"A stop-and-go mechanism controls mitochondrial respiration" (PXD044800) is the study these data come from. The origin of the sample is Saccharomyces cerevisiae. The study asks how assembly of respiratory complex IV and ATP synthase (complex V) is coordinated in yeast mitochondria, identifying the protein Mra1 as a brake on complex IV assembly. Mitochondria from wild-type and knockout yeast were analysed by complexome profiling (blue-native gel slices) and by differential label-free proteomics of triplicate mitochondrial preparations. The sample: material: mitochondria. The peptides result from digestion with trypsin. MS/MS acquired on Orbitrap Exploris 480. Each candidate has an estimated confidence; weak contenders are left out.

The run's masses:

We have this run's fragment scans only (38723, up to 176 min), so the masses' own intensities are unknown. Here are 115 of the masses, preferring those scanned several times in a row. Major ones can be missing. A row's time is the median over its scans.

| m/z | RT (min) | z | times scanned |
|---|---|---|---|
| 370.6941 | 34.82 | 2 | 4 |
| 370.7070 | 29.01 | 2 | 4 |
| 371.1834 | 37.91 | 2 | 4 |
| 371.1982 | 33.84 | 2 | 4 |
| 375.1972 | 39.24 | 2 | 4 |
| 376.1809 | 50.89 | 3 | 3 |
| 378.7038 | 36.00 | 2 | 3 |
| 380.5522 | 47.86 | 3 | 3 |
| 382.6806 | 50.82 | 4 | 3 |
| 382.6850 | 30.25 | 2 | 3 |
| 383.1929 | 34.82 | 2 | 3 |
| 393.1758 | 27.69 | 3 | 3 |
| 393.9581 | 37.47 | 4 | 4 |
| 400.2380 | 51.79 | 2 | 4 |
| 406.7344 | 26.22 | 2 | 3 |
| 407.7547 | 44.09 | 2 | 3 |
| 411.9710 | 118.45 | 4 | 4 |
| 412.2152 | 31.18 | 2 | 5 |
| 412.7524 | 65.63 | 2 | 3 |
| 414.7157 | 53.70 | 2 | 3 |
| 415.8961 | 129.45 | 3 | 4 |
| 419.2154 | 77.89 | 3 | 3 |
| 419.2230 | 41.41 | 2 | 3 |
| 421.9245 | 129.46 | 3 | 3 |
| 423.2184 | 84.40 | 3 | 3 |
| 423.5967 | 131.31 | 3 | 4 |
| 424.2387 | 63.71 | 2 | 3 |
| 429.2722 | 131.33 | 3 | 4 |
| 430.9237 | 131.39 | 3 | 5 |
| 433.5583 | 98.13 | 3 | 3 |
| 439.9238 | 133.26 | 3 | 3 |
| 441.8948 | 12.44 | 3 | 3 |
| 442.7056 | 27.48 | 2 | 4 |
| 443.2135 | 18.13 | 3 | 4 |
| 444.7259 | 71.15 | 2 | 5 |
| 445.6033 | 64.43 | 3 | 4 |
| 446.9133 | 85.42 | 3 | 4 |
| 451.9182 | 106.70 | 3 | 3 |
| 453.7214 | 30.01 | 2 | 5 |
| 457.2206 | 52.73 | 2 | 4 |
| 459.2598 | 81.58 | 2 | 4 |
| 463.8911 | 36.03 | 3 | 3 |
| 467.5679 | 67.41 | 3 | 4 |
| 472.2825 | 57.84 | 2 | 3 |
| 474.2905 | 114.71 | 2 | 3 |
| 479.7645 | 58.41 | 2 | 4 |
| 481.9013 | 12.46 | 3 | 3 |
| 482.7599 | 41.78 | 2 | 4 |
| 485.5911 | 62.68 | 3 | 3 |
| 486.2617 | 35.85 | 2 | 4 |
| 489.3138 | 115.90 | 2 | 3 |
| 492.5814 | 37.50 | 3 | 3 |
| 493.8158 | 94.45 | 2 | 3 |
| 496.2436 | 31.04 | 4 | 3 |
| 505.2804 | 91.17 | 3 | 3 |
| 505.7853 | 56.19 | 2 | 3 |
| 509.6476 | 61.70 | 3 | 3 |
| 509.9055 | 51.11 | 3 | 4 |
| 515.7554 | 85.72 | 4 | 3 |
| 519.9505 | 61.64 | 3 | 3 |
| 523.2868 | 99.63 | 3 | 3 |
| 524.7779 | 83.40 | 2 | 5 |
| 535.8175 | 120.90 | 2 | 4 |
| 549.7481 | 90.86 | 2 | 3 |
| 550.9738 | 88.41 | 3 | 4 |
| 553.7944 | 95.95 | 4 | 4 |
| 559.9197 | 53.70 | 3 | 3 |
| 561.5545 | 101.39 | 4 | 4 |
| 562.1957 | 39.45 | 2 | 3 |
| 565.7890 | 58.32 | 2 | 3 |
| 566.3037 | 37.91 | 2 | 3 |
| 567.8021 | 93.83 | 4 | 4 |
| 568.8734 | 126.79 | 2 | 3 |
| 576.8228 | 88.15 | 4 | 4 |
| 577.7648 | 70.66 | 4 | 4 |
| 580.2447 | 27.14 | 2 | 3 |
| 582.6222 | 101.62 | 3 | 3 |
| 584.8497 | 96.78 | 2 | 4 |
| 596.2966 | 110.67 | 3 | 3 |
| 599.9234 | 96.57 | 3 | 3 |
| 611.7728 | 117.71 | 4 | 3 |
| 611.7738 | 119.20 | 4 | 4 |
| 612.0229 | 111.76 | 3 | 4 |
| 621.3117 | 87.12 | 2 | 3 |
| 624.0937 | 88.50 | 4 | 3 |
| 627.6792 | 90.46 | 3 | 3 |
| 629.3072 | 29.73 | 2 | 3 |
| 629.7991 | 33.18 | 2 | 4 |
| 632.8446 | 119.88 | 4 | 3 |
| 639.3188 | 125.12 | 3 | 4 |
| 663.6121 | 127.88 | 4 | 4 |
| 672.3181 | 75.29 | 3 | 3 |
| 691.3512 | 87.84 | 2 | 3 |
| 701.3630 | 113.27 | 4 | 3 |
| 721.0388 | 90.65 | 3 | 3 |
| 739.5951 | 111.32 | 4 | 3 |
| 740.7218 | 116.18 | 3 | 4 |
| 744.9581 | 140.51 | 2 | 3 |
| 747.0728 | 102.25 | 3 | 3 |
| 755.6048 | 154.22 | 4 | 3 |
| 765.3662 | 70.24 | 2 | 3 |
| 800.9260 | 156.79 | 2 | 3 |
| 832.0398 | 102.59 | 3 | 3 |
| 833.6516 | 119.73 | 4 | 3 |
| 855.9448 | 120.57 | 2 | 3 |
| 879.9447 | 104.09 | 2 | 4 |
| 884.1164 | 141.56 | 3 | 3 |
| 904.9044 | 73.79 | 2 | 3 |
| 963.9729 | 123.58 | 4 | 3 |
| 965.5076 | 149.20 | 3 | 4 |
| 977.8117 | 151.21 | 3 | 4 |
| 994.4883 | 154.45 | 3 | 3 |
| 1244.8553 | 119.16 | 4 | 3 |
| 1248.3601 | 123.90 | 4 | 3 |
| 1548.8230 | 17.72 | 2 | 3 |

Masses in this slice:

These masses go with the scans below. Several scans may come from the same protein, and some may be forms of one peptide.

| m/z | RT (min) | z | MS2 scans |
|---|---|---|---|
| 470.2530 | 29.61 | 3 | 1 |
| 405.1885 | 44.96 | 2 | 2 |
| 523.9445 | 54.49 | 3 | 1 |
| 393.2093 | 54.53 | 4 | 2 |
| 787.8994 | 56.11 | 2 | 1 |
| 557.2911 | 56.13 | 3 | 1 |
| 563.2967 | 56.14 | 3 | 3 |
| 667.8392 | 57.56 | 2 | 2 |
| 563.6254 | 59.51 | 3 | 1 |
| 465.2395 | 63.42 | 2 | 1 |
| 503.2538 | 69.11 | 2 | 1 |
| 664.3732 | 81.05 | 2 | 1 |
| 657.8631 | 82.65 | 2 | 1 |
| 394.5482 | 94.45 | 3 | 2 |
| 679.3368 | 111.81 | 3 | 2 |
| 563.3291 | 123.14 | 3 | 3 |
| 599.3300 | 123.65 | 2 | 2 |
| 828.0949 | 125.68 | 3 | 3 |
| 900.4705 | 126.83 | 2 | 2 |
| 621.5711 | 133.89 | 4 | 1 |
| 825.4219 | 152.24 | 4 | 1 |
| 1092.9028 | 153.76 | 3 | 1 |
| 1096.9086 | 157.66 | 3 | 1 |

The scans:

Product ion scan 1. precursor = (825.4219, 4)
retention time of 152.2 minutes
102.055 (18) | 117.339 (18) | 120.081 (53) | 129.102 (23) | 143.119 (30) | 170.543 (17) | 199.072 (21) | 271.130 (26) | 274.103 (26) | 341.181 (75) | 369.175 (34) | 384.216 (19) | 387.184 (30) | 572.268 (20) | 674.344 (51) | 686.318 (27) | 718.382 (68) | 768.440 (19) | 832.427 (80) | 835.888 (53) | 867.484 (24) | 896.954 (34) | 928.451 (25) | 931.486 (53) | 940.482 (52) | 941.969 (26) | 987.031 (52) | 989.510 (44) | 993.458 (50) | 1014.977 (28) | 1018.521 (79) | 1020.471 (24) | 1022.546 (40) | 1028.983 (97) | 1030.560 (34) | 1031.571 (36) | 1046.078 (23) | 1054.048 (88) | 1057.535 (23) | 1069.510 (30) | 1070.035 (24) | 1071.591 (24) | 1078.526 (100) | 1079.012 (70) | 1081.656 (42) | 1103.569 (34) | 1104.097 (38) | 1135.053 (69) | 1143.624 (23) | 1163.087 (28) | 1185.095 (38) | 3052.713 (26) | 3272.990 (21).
Ion assignments: y6 (718.382) | y7 (832.427) | y8 (931.486) | y9 (1030.560) | y10 (1143.624) | y18^2+ (940.482) | y20^2+ (1018.521) | y21^2+ (1054.048) | y22^2+ (1103.569) | b3 (274.103) | b4 (387.184) | b7 (674.344) | y1-H2O (129.102) | b2-H2O (199.072) | b4-H2O (369.175) | b10-H2O (928.451) | a1 (102.055) | immonium F (120.081) | y9 M+1 (1031.571)
Call: ESGIVSTGNTFVAGVGAGITEAVLVVNPM[Oxidation]EVVK with a potassium ion in place of a proton (+37.956 Da); the site is not settled 40%
Source protein: Succinate/fumarate mitochondrial transporter (SFC1, P33303), if the peptide is right

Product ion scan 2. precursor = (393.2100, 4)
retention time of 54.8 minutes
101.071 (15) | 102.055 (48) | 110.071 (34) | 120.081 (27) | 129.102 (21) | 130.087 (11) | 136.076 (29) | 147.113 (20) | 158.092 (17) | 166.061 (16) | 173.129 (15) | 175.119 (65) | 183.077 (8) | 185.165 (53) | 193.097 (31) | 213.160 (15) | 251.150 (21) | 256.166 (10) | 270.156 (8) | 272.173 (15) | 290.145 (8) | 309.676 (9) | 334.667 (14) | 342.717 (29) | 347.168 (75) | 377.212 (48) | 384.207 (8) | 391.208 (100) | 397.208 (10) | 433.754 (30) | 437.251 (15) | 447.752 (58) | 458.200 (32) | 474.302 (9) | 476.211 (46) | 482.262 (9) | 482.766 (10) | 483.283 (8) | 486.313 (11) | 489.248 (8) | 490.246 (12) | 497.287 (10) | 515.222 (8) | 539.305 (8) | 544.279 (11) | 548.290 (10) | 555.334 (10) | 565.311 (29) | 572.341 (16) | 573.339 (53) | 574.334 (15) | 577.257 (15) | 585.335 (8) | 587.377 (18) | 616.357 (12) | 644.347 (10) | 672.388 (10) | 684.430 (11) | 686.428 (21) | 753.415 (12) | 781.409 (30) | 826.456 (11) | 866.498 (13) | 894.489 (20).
Ion assignments: y1 (175.119) | y2 (290.145) | y3 (347.168) | y4 (476.211) | y5 (577.257) | b2 (251.150) | b5^2+ (309.676) | b6 (781.409) | b6^2+ (391.208) | b7 (894.489) | b7^2+ (447.752) | b8^2+ (497.287) | y1-NH3 (158.092) | y4-H2O (458.200) | a6 (753.415) | a7 (866.498) | internal-LV-CO (185.165) | internal-LV (213.160) | immonium E (102.055) | immonium H (110.071) | immonium Y (136.076)
Call: IHNRPYLVTEGDR 99%
Source protein: Large ribosomal subunit protein bL21m (MRPL49, P40858)

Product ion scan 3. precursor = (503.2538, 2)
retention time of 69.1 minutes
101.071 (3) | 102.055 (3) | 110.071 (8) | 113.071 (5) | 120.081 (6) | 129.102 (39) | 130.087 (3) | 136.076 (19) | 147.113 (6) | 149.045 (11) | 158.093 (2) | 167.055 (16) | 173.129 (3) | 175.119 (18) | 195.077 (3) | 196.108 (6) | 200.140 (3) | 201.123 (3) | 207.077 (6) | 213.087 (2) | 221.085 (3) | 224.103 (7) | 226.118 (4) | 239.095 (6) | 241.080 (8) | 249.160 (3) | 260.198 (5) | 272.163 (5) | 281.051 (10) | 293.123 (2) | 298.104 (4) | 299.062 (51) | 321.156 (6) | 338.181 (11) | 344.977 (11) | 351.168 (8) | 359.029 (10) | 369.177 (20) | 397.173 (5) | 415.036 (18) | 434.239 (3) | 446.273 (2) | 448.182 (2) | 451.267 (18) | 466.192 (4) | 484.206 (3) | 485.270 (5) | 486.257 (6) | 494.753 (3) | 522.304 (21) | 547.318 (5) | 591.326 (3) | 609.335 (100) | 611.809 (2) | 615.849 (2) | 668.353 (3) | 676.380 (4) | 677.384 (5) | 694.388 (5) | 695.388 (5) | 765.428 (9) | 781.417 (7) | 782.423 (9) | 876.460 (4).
Ion assignments: y1 (175.119) | y2 (338.181) | y3 (451.267) | y4 (522.304) | y5 (609.335) | y7 (765.428) | y8 (876.460) | b2 (241.080) | b3 (298.104) | b4 (397.173) | b5 (484.206) | y1-NH3 (158.093) | y2-NH3 (321.156) | y3-NH3 (434.239) | y5-H2O (591.326) | b5-H2O (466.192) | a1 (102.055) | a2 (213.087) | a4 (369.177) | internal-SAL (272.163) | immonium Y (136.076)
Call: EE[Dehydrated]GVSALYR 50%; else E[Dehydrated]EGVSALYR 40%
Positional isomers that this scan does not fully resolve.
Source protein: Succinate/fumarate mitochondrial transporter (SFC1, P33303)

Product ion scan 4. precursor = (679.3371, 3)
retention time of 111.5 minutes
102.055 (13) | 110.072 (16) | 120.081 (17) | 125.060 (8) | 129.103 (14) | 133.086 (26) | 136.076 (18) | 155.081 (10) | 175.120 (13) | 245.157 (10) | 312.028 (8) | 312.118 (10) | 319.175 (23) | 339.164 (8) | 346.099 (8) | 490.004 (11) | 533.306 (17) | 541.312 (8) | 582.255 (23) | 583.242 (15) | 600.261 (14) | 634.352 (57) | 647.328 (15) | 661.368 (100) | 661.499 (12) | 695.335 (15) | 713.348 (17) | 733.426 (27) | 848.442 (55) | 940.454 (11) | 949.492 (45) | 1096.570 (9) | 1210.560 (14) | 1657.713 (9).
Ion assignments: y1 (175.120) | y3 (319.175) | y5 (533.306) | y6 (634.352) | y7 (733.426) | y8 (848.442) | y9 (949.492) | y11 (1210.560) | b6 (600.261) | b7 (713.348) | b3-NH3 (312.118) | b6-H2O (582.255) | b6-NH3 (583.242) | b7-H2O (695.335) | immonium E (102.055)
Call: QAEVGDILNM[Oxidation]TDVTTLGSR 99%
Source protein: Large ribosomal subunit protein bL21m (MRPL49, P40858)

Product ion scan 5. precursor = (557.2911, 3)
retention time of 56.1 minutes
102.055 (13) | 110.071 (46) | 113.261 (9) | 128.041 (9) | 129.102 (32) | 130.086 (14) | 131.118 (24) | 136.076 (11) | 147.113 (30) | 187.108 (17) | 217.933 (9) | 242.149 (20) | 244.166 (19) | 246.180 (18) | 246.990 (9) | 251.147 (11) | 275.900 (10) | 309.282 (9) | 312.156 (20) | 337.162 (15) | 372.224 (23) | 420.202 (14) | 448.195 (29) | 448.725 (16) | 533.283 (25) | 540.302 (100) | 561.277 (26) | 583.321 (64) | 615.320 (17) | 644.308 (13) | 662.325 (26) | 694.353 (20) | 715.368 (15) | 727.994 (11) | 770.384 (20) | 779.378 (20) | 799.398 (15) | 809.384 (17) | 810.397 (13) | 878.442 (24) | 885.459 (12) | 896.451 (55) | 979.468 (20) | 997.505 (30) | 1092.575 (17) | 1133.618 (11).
Ion assignments: y1 (147.113) | y2 (244.166) | y4 (372.224) | y6 (583.321) | y8 (799.398) | y9 (896.451) | y9^2+ (448.725) | y11 (1092.575) | y12^2+ (615.320) | b2 (242.149) | y1-H2O (129.102) | y1-NH3 (130.086) | y7-H2O (694.353) | y9-H2O (878.442) | y15-NH3^2+ (770.384) | b5-NH3 (561.277) | internal-AQH (337.162) | immonium E (102.055) | immonium H (110.071)
Call: LQAQHLT[Dehydrated]PSEPNAGPK 80%
Source protein: Succinate/fumarate mitochondrial transporter (SFC1, P33303), if the peptide is right

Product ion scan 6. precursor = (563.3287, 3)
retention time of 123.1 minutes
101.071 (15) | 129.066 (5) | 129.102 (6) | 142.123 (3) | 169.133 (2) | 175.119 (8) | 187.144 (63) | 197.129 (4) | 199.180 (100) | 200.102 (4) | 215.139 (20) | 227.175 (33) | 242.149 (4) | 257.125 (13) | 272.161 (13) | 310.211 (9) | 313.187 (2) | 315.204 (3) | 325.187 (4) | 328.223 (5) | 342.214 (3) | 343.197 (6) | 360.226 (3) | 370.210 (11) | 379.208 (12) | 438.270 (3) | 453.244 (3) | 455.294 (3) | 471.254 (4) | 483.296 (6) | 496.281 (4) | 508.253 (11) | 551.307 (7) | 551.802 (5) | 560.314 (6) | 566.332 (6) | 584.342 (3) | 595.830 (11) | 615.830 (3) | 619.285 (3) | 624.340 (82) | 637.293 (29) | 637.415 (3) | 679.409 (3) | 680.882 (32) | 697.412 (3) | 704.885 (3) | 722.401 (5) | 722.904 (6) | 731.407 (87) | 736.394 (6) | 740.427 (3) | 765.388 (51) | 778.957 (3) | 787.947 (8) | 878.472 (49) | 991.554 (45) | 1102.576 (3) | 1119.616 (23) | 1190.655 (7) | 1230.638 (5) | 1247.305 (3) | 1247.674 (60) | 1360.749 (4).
Ion assignments: y1 (175.119) | y3 (379.208) | y4 (508.253) | y5 (637.293) | y6 (765.388) | y7 (878.472) | y8 (991.554) | y8^2+ (496.281) | y9 (1119.616) | y9^2+ (560.314) | y10 (1190.655) | y10^2+ (595.830) | y11 (1247.674) | y11^2+ (624.340) | y12 (1360.749) | y12^2+ (680.882) | y13^2+ (731.407) | y14^2+ (787.947) | b2 (227.175) | b3 (328.223) | y5-H2O (619.285) | y9-H2O^2+ (551.307) | y9-NH3^2+ (551.802) | y11-NH3 (1230.638) | y11-NH3^2+ (615.830) | y13-H2O^2+ (722.401) | b3-H2O (310.211) | b7-H2O (679.409) | a2 (199.180) | internal-GA (129.066) | internal-IT-CO (187.144) | internal-IT-H2O (197.129) | internal-AQ (200.102) | internal-IT (215.139) | internal-QL (242.149) | internal-GAQ (257.125) | internal-TIG (272.161) | internal-AQL (313.187) | internal-TIGA (343.197) | internal-IGAQ (370.210) | immonium Q (101.071) | y13-H2O^2+ M+1 (722.904)
Call: IITIGAQLLKEEGFR 99%
Source protein: Succinate/fumarate mitochondrial transporter (SFC1, P33303)

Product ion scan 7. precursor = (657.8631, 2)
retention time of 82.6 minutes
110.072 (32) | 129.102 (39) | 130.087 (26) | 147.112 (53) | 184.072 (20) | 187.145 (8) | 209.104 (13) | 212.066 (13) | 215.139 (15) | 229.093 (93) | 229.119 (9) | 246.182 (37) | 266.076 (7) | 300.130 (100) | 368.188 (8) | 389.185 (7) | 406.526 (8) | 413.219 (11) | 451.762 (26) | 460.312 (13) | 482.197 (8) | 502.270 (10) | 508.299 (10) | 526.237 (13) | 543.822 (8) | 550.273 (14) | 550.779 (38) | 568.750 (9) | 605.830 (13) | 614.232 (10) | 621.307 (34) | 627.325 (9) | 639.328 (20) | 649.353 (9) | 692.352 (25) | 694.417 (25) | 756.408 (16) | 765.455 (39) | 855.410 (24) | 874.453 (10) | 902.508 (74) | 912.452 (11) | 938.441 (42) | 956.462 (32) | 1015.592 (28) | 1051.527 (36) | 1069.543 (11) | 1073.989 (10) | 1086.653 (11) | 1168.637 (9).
Ion assignments: y1 (147.112) | y2 (246.182) | y4 (460.312) | y6 (694.417) | y7 (765.455) | y8 (902.508) | y8^2+ (451.762) | y9 (1015.592) | y9^2+ (508.299) | y10^2+ (543.822) | b2 (229.093) | b3 (300.130) | b4 (413.219) | b5 (550.273) | b6 (621.307) | b7 (692.352) | b8 (855.410) | b9 (956.462) | b10 (1069.543) | y1-H2O (129.102) | y1-NH3 (130.087) | b2-NH3 (212.066) | b9-H2O (938.441) | b10-H2O (1051.527) | p-NH3^2+ (649.353) | internal-TI-CO (187.145) | internal-HA (209.104) | internal-TI (215.139) | immonium H (110.072)
Call: NNAIHAAYTIVK 99%
Source protein: Succinate/fumarate mitochondrial transporter (SFC1, P33303)

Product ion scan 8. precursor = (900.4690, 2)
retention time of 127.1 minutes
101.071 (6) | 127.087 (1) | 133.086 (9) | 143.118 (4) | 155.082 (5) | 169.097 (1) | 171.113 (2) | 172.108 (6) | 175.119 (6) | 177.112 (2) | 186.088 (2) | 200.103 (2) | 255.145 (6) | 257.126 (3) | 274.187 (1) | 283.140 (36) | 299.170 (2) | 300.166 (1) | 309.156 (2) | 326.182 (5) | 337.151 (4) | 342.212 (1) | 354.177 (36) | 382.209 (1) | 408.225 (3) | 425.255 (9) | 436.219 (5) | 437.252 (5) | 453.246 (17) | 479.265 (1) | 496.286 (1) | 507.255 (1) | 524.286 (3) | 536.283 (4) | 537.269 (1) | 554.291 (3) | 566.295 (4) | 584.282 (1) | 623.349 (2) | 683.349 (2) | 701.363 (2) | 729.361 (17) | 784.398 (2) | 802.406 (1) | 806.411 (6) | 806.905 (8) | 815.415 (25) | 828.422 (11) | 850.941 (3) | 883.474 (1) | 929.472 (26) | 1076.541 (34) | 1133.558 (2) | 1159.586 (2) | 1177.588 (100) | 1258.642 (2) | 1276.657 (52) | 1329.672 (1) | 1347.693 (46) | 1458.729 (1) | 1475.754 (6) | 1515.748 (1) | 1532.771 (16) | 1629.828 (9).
Ion assignments: y1 (175.119) | y2 (274.187) | y3 (437.252) | y4 (566.295) | y5 (729.361) | y6 (828.422) | y7 (929.472) | y8 (1076.541) | y9 (1177.588) | y10 (1276.657) | y11 (1347.693) | y12 (1475.754) | y13 (1532.771) | y14 (1629.828) | y14^2+ (815.415) | y15^2+ (850.941) | b2 (171.113) | b5 (453.246) | b6 (524.286) | b7 (623.349) | y9-H2O (1159.586) | y10-H2O (1258.642) | y11-H2O (1329.672) | y12-NH3 (1458.729) | y13-NH3 (1515.748) | y14-H2O^2+ (806.411) | y14-NH3^2+ (806.905) | b5-NH3 (436.219) | b6-NH3 (507.255) | a2 (143.118) | a6 (496.286) | internal-PG-CO (127.087) | internal-PG (155.082) | internal-AP (169.097) | internal-QA-CO (172.108) | internal-GQ (186.088) | internal-QA (200.103) | internal-GQA (257.126) | internal-PGQ (283.140) | internal-QAV (299.170) | internal-APGQ (354.177) | internal-PGQAVT (554.291) | immonium Q (101.071)
Call: VAPGQAVTFTVYEYVR 99%
Source protein: Succinate/fumarate mitochondrial transporter (SFC1, P33303)

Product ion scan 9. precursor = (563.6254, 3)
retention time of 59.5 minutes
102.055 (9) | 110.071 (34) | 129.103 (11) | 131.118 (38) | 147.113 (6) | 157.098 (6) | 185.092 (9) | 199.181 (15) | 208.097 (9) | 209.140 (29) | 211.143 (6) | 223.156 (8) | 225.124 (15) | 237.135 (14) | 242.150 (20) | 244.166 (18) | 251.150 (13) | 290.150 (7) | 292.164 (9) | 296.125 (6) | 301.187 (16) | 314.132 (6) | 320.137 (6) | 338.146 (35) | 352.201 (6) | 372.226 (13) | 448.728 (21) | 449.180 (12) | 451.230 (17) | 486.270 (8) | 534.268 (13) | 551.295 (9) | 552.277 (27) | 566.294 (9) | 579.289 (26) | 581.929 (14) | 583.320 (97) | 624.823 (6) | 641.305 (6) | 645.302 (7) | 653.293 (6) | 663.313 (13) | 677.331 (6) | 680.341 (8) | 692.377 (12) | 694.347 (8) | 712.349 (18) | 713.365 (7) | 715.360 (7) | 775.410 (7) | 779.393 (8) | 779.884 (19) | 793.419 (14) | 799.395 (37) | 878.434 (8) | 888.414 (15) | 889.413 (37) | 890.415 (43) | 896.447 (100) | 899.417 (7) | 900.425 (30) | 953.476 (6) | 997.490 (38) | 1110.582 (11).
Ion assignments: y1 (147.113) | y2 (244.166) | y3 (301.187) | y4 (372.226) | y5 (486.270) | y6 (583.320) | y6^2+ (292.164) | y8 (799.395) | y9 (896.447) | y9^2+ (448.728) | y10 (997.490) | y11 (1110.582) | b2 (242.150) | b5 (579.289) | b5^2+ (290.150) | b6 (692.377) | b7 (793.419) | y1-H2O (129.103) | y6-NH3 (566.294) | y7-H2O (694.347) | y9-H2O (878.434) | y14-H2O^2+ (715.360) | y15-H2O^2+ (779.393) | y15-NH3^2+ (779.884) | b2-NH3 (225.124) | b7-H2O (775.410) | a5 (551.295) | internal-PS-CO (157.098) | internal-PS (185.092) | internal-HL-CO (223.156) | internal-HL (251.150) | internal-PSE-H2O (296.125) | internal-PSE (314.132) | internal-AQ[Deamidated]H (338.146) | internal-HLT (352.201) | internal-AQ[Deamidated]HL (451.230) | immonium E (102.055) | immonium H (110.071)
Call: LQAQ[Deamidated]HLTPSEPNAGPK 90%
Source protein: Succinate/fumarate mitochondrial transporter (SFC1, P33303)

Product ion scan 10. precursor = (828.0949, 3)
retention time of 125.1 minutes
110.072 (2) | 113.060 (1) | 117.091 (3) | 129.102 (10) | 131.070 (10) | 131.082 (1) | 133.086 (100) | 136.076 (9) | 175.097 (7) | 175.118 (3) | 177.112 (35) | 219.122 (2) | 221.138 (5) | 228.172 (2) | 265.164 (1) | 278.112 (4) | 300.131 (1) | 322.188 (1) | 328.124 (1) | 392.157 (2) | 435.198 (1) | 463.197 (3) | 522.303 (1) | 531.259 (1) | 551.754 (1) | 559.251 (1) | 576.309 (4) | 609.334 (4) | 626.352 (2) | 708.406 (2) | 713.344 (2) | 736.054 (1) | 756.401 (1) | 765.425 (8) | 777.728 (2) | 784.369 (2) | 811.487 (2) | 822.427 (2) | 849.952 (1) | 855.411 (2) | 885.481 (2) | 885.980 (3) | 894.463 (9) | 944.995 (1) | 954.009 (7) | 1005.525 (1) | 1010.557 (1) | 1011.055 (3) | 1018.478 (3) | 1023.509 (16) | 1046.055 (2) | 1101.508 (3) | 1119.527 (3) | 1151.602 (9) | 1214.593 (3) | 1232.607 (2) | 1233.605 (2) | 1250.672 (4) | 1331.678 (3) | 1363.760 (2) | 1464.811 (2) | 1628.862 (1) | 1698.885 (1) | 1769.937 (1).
Ion assignments: y1 (175.118) | y4 (522.303) | y5 (609.334) | y6 (708.406) | y7 (765.425) | y8 (894.463) | y9 (1023.509) | y10 (1151.602) | y10^2+ (576.309) | y11 (1250.672) | y12 (1363.760) | y13 (1464.811) | y15 (1698.885) | y15^2+ (849.952) | y16 (1769.937) | y16^2+ (885.481) | y17^2+ (954.009) | y18^2+ (1010.557) | y19^2+ (1046.055) | b2 (278.112) | b3 (392.157) | b4 (463.197) | b6 (713.344) | b7 (784.369) | b8 (855.411) | b9 (1018.478) | b10 (1119.527) | b11 (1232.607) | b12 (1331.678) | y17-H2O^2+ (944.995) | b5-NH3 (559.251) | b10-H2O (1101.508) | b10-NH3^2+ (551.754) | b11-H2O (1214.593) | a4 (435.198) | p-NH3^3+ (822.427) | internal-NNA (300.131) | internal-AIH (322.188) | immonium H (110.072) | immonium Y (136.076) | y16^2+ M+1 (885.980) | y18^2+ M+1 (1011.055) | b11 M+1 (1233.605)
Call: YNNAIHAAYTIVKEEGVSALYR 99%
Source protein: Succinate/fumarate mitochondrial transporter (SFC1, P33303)

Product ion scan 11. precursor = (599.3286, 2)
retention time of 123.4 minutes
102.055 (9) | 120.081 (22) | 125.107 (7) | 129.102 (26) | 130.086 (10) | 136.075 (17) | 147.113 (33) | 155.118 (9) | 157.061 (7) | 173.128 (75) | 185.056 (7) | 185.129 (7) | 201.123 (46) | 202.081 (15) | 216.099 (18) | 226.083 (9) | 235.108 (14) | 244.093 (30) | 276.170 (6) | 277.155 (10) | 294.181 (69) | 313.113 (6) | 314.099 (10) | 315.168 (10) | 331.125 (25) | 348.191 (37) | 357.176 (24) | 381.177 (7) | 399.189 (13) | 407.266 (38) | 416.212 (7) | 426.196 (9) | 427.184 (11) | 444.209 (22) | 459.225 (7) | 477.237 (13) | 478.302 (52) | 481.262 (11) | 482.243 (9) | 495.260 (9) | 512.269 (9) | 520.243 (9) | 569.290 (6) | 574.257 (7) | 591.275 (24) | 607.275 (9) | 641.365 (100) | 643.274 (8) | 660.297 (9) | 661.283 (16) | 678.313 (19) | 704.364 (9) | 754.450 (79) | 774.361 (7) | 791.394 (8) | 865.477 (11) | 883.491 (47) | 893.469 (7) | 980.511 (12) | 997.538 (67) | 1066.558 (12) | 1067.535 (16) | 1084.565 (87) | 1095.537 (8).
Ion assignments: y1 (147.113) | y2 (294.181) | y3 (407.266) | y4 (478.302) | y5 (641.365) | y6 (754.450) | y7 (883.491) | y8 (997.538) | y9 (1084.565) | b2 (201.123) | b3 (315.168) | b4 (444.209) | b7 (791.394) | y1-H2O (129.102) | y1-NH3 (130.086) | y2-H2O (276.170) | y2-NH3 (277.155) | y7-H2O (865.477) | y8-NH3 (980.511) | y9-H2O (1066.558) | y9-NH3 (1067.535) | b4-H2O (426.196) | b4-NH3 (427.184) | b7-NH3 (774.361) | a2 (173.128) | a4 (416.212) | internal-AI (185.129) | internal-SN (202.081) | internal-NE-CO (216.099) | internal-NE-H2O (226.083) | internal-YA (235.108) | internal-NE (244.093) | internal-SNE-H2O (313.113) | internal-SNE (331.125) | internal-LYA (348.191) | internal-NEL (357.176) | internal-ELYA (477.237) | internal-YAIF (495.260) | internal-NELY (520.243) | immonium E (102.055) | immonium F (120.081) | immonium Y (136.075)
Call: LSNELYAIFK 99%
Source protein: Large ribosomal subunit protein bL21m (MRPL49, P40858)

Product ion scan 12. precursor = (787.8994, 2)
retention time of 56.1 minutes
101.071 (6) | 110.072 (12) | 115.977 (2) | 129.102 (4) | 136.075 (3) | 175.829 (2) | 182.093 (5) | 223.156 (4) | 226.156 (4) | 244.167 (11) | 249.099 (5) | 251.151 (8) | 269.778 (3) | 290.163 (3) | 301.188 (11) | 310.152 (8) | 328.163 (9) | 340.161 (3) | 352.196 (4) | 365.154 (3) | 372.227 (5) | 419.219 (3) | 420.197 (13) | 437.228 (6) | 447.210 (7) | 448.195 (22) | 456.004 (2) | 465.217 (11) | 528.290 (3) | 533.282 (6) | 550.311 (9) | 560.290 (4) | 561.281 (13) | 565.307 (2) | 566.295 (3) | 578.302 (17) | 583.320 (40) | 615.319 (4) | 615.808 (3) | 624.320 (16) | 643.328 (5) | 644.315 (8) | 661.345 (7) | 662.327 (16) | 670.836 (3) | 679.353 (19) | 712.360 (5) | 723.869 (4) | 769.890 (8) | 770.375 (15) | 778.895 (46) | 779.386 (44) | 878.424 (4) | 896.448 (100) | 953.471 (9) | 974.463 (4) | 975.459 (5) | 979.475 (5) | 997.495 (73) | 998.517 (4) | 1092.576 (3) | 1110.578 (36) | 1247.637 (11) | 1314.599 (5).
Compared with scan 9, this peptide measures about 114.07 Da lighter. The peaks in common include that scan's y2, y3, y4, y6, y9, y10 and y11. Moved by the same mass: that scan's b5 to 465.217 (b4 here), b6 to 578.302 (b5 here), b7 to 679.353 (b6 here).
Ion assignments: y2 (244.167) | y3 (301.188) | y4 (372.227) | y6 (583.320) | y7 (712.360) | y9 (896.448) | y10 (997.495) | y11 (1110.578) | y12 (1247.637) | y12^2+ (624.320) | y14^2+ (723.869) | b3 (328.163) | b4 (465.217) | b5 (578.302) | b6 (679.353) | y1-H2O (129.102) | y2-H2O (226.156) | y6-NH3 (566.295) | y9-H2O (878.424) | y10-H2O (979.475) | y11-H2O (1092.576) | y12-H2O^2+ (615.319) | y12-NH3^2+ (615.808) | b2-H2O (182.093) | b3-H2O (310.152) | b4-H2O (447.210) | b4-NH3 (448.195) | b5-H2O (560.290) | b5-NH3 (561.281) | b6-H2O (661.345) | b6-NH3 (662.327) | b9-H2O (974.463) | b9-NH3 (975.459) | b13-NH3 (1314.599) | a1 (101.071) | a4 (437.228) | a5 (550.311) | p-H2O^2+ (778.895) | p-NH3^2+ (779.386) | internal-HL-CO (223.156) | internal-HL (251.151) | internal-PNAG (340.161) | internal-HLT (352.196) | immonium H (110.072)
Call: QAQHLTPSEPNAGPK 99%
Source protein: Succinate/fumarate mitochondrial transporter (SFC1, P33303)

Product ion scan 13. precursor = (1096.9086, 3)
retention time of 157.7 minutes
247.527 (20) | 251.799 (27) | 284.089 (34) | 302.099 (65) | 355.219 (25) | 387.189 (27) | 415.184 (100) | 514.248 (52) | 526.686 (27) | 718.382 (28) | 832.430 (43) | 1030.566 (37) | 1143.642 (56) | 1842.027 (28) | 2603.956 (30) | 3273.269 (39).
Ion assignments: y6 (718.382) | y7 (832.430) | y9 (1030.566) | y10 (1143.642) | y18 (1842.027) | b3 (302.099) | b4 (415.184) | b5 (514.248) | b3-H2O (284.089) | a4 (387.189)
Call: [Formyl]-ESGIVSTGNTFVAGVGAGITEAVLVVNPM[Oxidation]EVVK 40%
Source protein: Succinate/fumarate mitochondrial transporter (SFC1, P33303), if the peptide is right

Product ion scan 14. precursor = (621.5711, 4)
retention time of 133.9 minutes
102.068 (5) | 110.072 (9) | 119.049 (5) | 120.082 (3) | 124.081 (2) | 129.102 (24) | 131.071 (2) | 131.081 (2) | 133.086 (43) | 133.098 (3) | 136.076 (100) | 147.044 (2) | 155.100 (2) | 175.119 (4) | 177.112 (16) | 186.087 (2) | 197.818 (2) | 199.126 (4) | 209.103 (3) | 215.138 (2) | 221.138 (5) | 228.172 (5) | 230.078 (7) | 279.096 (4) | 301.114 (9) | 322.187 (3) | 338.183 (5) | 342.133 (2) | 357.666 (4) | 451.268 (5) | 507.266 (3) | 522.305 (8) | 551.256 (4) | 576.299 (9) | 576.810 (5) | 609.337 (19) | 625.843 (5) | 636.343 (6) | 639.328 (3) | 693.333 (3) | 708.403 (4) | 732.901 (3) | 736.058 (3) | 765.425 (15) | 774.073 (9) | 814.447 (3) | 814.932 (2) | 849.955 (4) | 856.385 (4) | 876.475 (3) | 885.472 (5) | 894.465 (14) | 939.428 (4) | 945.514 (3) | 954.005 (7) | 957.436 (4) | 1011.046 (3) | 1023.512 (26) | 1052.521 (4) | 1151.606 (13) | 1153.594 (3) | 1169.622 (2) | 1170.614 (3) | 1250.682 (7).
Relative to scan 10, the neutral mass is about 0.99 Da heavier. The peaks in common include scan 10's y8, y9, y10, y10^2+, y11, y15^2+, y16^2+ and y17^2+. Shifted by that mass: scan 10's b2 to 279.096, b8 to 856.385.
Ion assignments: y1 (175.119) | y2 (338.183) | y3 (451.268) | y4 (522.305) | y5 (609.337) | y6 (708.403) | y7 (765.425) | y8 (894.465) | y9 (1023.512) | y10 (1151.606) | y10^2+ (576.299) | y11 (1250.682) | y11^2+ (625.843) | y13^2+ (732.901) | y14^2+ (814.447) | y15^2+ (849.955) | y16^2+ (885.472) | y17^2+ (954.005) | y17^3+ (636.343) | y21^3+ (774.073) | b2 (279.096) | b6^2+ (357.666) | b8 (856.385) | y16-H2O^2+ (876.475) | internal-NA (186.087) | internal-HA (209.103) | internal-TI (215.138) | internal-VK (228.172) | internal-N[Deamidated]N (230.078) | internal-N[Deamidated]NA (301.114) | internal-AIH (322.187) | immonium H (110.072) | immonium Y (136.076)
Call: YN[Deamidated]NAIHAAYTIVKEEGVSALYR 90%; else YNN[Deamidated]AIHAAYTIVKEEGVSALYR 5%
Positional isomers that this scan does not fully resolve.
Source protein: Succinate/fumarate mitochondrial transporter (SFC1, P33303)

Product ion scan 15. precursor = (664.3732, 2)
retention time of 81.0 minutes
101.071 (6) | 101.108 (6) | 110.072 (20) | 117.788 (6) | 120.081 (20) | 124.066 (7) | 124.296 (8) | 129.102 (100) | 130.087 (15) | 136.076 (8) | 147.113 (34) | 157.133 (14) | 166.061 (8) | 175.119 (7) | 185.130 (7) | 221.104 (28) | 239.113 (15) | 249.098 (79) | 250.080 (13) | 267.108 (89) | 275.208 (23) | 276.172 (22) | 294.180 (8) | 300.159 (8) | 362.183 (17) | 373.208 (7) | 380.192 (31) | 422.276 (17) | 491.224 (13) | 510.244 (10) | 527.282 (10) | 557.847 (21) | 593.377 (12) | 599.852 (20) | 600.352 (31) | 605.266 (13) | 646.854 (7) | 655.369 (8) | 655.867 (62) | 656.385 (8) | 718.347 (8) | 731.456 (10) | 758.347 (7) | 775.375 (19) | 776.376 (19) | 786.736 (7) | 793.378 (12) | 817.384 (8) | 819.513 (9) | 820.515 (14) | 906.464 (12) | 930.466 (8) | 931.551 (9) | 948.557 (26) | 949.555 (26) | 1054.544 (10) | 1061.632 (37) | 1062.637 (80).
Ion assignments: y1 (147.113) | y2 (275.208) | y3 (422.276) | y7 (819.513) | y8 (948.557) | y9 (1061.632) | y10^2+ (599.852) | b2 (267.108) | b3 (380.192) | b7 (793.378) | b8 (906.464) | y1-H2O (129.102) | y1-NH3 (130.087) | b2-H2O (249.098) | b3-H2O (362.183) | b4-H2O (491.224) | b5-H2O (605.266) | b6-H2O (718.347) | b7-H2O (775.375) | a2 (239.113) | p-H2O^2+ (655.369) | p-NH3^2+ (655.867) | internal-FK (276.172) | immonium K (101.108) | immonium H (110.072) | immonium F (120.081) | y8 M+1 (949.555)
Call: EHLENLGIFKK 99%
Source protein: Succinate/fumarate mitochondrial transporter (SFC1, P33303)

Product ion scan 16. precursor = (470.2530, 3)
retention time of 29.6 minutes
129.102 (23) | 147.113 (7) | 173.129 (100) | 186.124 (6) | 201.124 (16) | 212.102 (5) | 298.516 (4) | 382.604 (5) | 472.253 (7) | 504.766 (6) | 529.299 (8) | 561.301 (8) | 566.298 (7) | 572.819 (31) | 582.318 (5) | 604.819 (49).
Ion assignments: y1 (147.113) | y5 (566.298) | y8^2+ (504.766) | y9^2+ (561.301) | y10^2+ (604.819) | b2 (201.124) | y1-H2O (129.102) | y10-CH4SO^2+ (572.819) | a2 (173.129)
Call: SISLEK[Carbamidomethyl]QSGM[Oxidation]KK 35%
Source protein: Succinate/fumarate mitochondrial transporter (SFC1, P33303), if the peptide is right

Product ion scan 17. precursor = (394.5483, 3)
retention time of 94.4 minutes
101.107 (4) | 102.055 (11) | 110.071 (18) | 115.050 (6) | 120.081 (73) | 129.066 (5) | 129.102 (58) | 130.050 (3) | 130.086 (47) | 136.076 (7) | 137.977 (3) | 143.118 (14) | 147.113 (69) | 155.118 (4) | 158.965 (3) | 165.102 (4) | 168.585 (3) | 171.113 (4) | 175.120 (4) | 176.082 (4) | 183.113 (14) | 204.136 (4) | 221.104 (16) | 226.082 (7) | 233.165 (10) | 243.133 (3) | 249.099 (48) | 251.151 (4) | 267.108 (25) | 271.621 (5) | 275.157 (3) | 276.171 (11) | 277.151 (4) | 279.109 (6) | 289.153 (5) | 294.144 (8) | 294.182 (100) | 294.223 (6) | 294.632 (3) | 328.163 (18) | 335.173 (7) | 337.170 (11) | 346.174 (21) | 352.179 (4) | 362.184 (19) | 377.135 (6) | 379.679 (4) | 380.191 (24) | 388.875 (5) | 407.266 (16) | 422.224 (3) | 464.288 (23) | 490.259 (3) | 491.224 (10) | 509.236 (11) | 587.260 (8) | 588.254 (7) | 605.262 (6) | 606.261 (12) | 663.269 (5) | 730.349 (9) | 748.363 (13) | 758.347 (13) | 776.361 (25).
Ion assignments: none
Call: none found

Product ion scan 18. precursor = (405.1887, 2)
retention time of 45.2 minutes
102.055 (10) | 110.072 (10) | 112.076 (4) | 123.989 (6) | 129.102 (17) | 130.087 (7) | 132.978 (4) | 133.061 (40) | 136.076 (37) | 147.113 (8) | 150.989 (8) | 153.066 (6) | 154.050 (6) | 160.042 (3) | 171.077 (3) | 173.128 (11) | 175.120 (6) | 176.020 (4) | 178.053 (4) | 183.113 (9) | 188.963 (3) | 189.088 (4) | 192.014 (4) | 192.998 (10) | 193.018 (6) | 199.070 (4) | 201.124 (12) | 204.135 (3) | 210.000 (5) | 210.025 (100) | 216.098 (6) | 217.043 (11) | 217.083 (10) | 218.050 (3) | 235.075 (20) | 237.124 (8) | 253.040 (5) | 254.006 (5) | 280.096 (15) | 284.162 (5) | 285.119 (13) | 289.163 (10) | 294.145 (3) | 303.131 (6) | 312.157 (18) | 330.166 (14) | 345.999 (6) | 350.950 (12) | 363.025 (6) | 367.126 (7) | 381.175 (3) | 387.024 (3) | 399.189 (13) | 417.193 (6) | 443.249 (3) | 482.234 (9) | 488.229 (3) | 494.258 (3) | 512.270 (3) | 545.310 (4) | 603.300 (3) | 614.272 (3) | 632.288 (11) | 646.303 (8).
Ion assignments: y1 (133.061) | y2 (280.096) | y3 (367.126) | b2 (201.124) | b3 (330.166) | b4 (443.249) | y2-CH4SO (216.098) | y3-CH4SO (303.131) | y6-CH4SO (632.288) | b2-H2O (183.113) | b3-H2O (312.157) | b5-H2O (512.270) | a2 (173.128) | immonium E (102.055)
Call: ISELSM[Oxidation]N 98%
Source protein: Large ribosomal subunit protein bL21m (MRPL49, P40858)

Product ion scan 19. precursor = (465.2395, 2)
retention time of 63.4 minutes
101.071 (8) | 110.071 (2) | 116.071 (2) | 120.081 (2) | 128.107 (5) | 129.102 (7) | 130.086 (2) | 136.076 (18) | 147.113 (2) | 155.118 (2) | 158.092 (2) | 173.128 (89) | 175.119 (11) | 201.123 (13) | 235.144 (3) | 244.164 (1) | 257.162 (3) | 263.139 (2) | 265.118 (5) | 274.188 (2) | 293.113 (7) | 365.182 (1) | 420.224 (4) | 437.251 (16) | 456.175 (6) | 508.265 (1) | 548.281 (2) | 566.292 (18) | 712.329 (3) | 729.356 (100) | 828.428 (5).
Against scan 8, the neutral mass is about 870.46 Da lighter. Shared peaks include that scan's y1, y2, y3, y4, y5 and y6.
Ion assignments: y1 (175.119) | y2 (274.188) | y3 (437.251) | y4 (566.292) | y5 (729.356) | y5^2+ (365.182) | y6 (828.428) | b2 (201.123) | y1-NH3 (158.092) | y2-NH3 (257.162) | y3-NH3 (420.224) | y4-H2O (548.281) | y5-NH3 (712.329) | a2 (173.128) | internal-VY-CO (235.144) | internal-VY (263.139) | internal-YE-CO (265.118) | internal-YE (293.113) | internal-YEY (456.175) | immonium Y (136.076)
Call: TVYEYVR 99%
Source protein: Succinate/fumarate mitochondrial transporter (SFC1, P33303)

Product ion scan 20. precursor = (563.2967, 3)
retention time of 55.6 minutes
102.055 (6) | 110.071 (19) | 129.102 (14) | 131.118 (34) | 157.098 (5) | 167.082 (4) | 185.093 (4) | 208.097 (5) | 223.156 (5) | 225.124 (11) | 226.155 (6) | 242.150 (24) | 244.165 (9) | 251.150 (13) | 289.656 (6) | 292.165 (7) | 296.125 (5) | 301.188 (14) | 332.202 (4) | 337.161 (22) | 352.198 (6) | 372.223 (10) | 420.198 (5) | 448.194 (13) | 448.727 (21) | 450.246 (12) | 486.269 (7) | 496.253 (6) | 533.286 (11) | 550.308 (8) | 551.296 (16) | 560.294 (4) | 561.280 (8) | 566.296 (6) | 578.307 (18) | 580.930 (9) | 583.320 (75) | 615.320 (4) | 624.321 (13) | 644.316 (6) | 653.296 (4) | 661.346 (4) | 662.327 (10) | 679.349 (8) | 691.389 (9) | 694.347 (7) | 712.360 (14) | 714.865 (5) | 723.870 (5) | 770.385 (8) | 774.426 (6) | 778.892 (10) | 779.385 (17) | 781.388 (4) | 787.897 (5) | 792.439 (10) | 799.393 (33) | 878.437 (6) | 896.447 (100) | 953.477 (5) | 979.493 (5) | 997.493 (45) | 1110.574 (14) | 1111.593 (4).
Relative to scan 9, the neutral mass is about 0.99 Da lighter. The peaks in common include scan 9's y5, y6, y6^2+, y8, y9, y9^2+, y10 and y11. Moved by the same mass, divided by the ion's charge: that scan's b5 to 578.307, b5^2+ to 289.656, b6 to 691.389, b7 to 792.439.
Ion assignments: y2 (244.165) | y3 (301.188) | y4 (372.223) | y5 (486.269) | y6 (583.320) | y6^2+ (292.165) | y7 (712.360) | y8 (799.393) | y9 (896.447) | y9^2+ (448.727) | y10 (997.493) | y11 (1110.574) | y12^2+ (624.321) | y14^2+ (723.870) | y15^2+ (787.897) | b2 (242.150) | b5 (578.307) | b5^2+ (289.656) | b6 (691.389) | b7 (792.439) | b13^2+ (694.347) | y1-H2O (129.102) | y2-H2O (226.155) | y6-NH3 (566.296) | y8-H2O (781.388) | y9-H2O (878.437) | y10-H2O (979.493) | y12-H2O^2+ (615.320) | y13-H2O^2+ (679.349) | y14-H2O^2+ (714.865) | y15-H2O^2+ (778.892) | y15-NH3^2+ (779.385) | b2-NH3 (225.124) | b5-H2O (560.294) | b5-NH3 (561.280) | b7-H2O (774.426) | a5 (550.308) | internal-PS-CO (157.098) | internal-PS-H2O (167.082) | internal-PS (185.093) | internal-HL-CO (223.156) | internal-HL (251.150) | internal-AQH (337.161) | internal-HLT (352.198) | internal-AQHL (450.246) | immonium E (102.055) | immonium H (110.071)
Call: LQAQHLTPSEPNAGPK 99%
Source protein: Succinate/fumarate mitochondrial transporter (SFC1, P33303)

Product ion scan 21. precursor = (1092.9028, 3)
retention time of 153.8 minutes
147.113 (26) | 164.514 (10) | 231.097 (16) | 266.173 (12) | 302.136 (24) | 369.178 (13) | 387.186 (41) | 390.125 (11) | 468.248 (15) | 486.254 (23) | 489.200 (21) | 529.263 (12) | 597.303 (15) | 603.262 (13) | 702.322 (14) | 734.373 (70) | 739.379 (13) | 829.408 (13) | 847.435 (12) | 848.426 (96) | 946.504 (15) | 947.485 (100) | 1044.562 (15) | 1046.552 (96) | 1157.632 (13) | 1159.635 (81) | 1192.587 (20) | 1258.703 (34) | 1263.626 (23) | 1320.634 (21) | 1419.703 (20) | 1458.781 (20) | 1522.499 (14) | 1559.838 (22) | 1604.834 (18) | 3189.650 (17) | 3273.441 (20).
Ion assignments: y1 (147.113) | y6 (734.373) | y8 (947.485) | y9 (1046.552) | y10 (1159.635) | y11 (1258.703) | y13 (1458.781) | y14 (1559.838) | b4 (387.186) | b5 (486.254) | b12 (1192.587) | b13 (1263.626) | b14 (1320.634) | b15 (1419.703) | b4-H2O (369.178) | b5-H2O (468.248) | internal-TE (231.097) | internal-TEA (302.136) | internal-PM[Dioxidation]EV (489.200)
Call: ESGIVSTGNTFVAGVGAGITEAVLVVNPM[Dioxidation]EVVK 35%
Source protein: Succinate/fumarate mitochondrial transporter (SFC1, P33303), if the peptide is right

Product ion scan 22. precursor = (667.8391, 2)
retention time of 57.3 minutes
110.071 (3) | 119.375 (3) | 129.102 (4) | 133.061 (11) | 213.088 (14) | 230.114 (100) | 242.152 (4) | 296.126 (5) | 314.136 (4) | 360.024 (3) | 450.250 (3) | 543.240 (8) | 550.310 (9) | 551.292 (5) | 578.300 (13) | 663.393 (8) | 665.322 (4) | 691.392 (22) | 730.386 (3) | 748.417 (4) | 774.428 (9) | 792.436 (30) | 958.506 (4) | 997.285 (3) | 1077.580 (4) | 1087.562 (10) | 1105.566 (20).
Relative to scan 20, this peptide measures about 353.20 Da lighter. The peaks in common include that scan's b2, b5, b6 and b7. Shifted by that mass: scan 20's y5 to 133.061 (y1 here), y6 to 230.114 (y2 here), y9 to 543.240 (y5 here).
Ion assignments: y1 (133.061) | y2 (230.114) | y5 (543.240) | b2 (242.152) | b5 (578.300) | b6 (691.392) | b7 (792.436) | b10 (1105.566) | y2-NH3 (213.088) | b7-H2O (774.428) | b9-H2O (958.506) | b10-H2O (1087.562) | a5 (550.310) | a6 (663.393) | internal-PSE-H2O (296.126) | internal-PSE (314.136) | immonium H (110.071)
Call: LQAQHLTPSEPN 98%
Source protein: Succinate/fumarate mitochondrial transporter (SFC1, P33303)

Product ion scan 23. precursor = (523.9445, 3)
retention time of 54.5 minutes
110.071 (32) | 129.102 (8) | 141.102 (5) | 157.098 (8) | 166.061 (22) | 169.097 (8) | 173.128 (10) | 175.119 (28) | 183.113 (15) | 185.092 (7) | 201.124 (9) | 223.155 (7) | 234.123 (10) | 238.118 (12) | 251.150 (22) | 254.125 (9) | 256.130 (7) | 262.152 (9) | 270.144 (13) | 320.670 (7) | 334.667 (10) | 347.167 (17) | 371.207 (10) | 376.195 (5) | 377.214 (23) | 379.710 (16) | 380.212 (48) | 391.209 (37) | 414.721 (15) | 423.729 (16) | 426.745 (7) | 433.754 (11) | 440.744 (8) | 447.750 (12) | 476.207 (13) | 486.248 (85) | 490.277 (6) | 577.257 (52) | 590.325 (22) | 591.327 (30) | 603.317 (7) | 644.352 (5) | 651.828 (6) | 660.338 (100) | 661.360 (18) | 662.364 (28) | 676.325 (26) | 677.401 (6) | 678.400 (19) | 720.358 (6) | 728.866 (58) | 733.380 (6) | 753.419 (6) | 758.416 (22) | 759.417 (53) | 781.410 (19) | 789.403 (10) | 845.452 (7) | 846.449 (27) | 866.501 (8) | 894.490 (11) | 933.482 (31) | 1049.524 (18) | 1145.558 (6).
Same neutral mass as scan 2, in a different charge state and at about the same time. The peaks in common include scan 2's b6, b6^2+, b7, b7^2+, y1, y3, y4 and y5.
Ion assignments: y1 (175.119) | y3 (347.167) | y4 (476.207) | y5 (577.257) | y6 (676.325) | y7 (789.403) | y9 (1049.524) | y10^2+ (603.317) | y11^2+ (660.338) | y12^2+ (728.866) | y12^3+ (486.248) | b2 (251.150) | b6 (781.410) | b6^2+ (391.209) | b7 (894.490) | b7^2+ (447.750) | y11-NH3^2+ (651.828) | y12-NH3^2+ (720.358) | a2 (223.155) | a6 (753.419) | a7 (866.501) | immonium H (110.071)
Call: IHNRPYLVTEGDR 99%
Source protein: Large ribosomal subunit protein bL21m (MRPL49, P40858)
Probable co-eluting peptide: LSSPATLNSR (2+, m/z 523.28): b2 (201.124) | y2 (262.152) | y3 (376.195) | y5 (590.325) | y6 (661.360) | y7 (758.416) | y8 (845.452)

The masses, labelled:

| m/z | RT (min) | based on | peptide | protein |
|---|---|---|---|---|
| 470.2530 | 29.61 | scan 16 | SISLEK[Carbamidomethyl]QSGM[Oxidation]KK (only a guess) | SFC1, if the peptide is right |
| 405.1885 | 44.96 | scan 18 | ISELSM[Oxidation]N | MRPL49 |
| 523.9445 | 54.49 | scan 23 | IHNRPYLVTEGDR | MRPL49 |
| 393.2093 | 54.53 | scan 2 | IHNRPYLVTEGDR | MRPL49 |
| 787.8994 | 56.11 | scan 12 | QAQHLTPSEPNAGPK | SFC1 |
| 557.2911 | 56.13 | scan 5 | LQAQHLT[Dehydrated]PSEPNAGPK (uncertain) | SFC1, if the peptide is right |
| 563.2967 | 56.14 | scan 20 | LQAQHLTPSEPNAGPK | SFC1 |
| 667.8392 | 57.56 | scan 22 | LQAQHLTPSEPN | SFC1 |
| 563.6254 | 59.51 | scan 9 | LQAQ[Deamidated]HLTPSEPNAGPK | SFC1 |
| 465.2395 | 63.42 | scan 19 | TVYEYVR | SFC1 |
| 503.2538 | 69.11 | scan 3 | EE[Dehydrated]GVSALYR (site uncertain) | SFC1 |
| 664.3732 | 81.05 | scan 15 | EHLENLGIFKK | SFC1 |
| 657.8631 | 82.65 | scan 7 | NNAIHAAYTIVK | SFC1 |
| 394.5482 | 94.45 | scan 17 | not assigned | - |
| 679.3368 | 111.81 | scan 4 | QAEVGDILNM[Oxidation]TDVTTLGSR | MRPL49 |
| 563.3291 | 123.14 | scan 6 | IITIGAQLLKEEGFR | SFC1 |
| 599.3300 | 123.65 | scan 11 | LSNELYAIFK | MRPL49 |
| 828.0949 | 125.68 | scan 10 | YNNAIHAAYTIVKEEGVSALYR | SFC1 |
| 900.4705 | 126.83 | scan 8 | VAPGQAVTFTVYEYVR | SFC1 |
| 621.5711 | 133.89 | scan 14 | YN[Deamidated]NAIHAAYTIVKEEGVSALYR (site uncertain) | SFC1 |
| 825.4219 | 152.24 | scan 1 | ESGIVSTGNTFVAGVGAGITEAVLVVNPM[Oxidation]EVVK plus a potassium ion in place of a proton (+37.956 Da), site not determined (only a guess) | SFC1, if the peptide is right |
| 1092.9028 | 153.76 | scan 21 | ESGIVSTGNTFVAGVGAGITEAVLVVNPM[Dioxidation]EVVK (only a guess) | SFC1, if the peptide is right |
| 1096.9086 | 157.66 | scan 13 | [Formyl]-ESGIVSTGNTFVAGVGAGITEAVLVVNPM[Oxidation]EVVK (only a guess) | SFC1, if the peptide is right |

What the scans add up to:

- Scans 2, 4, 11, 18 and 23: 4 peptides of Large ribosomal subunit protein bL21m (MRPL49, P40858). These scans cover residues 51-73, 82-100 and 155-161 of its 161 residues.
- Scans 3, 6, 7, 8, 9, 10, 12, 14, 15, 19, 20 and 22: 10 peptides of Succinate/fumarate mitochondrial transporter (SFC1, P33303). These scans cover residues 139-176, 259-273 and 286-312 of its 322 residues. Scans 1, 5, 13, 16 and 21 may belong here too.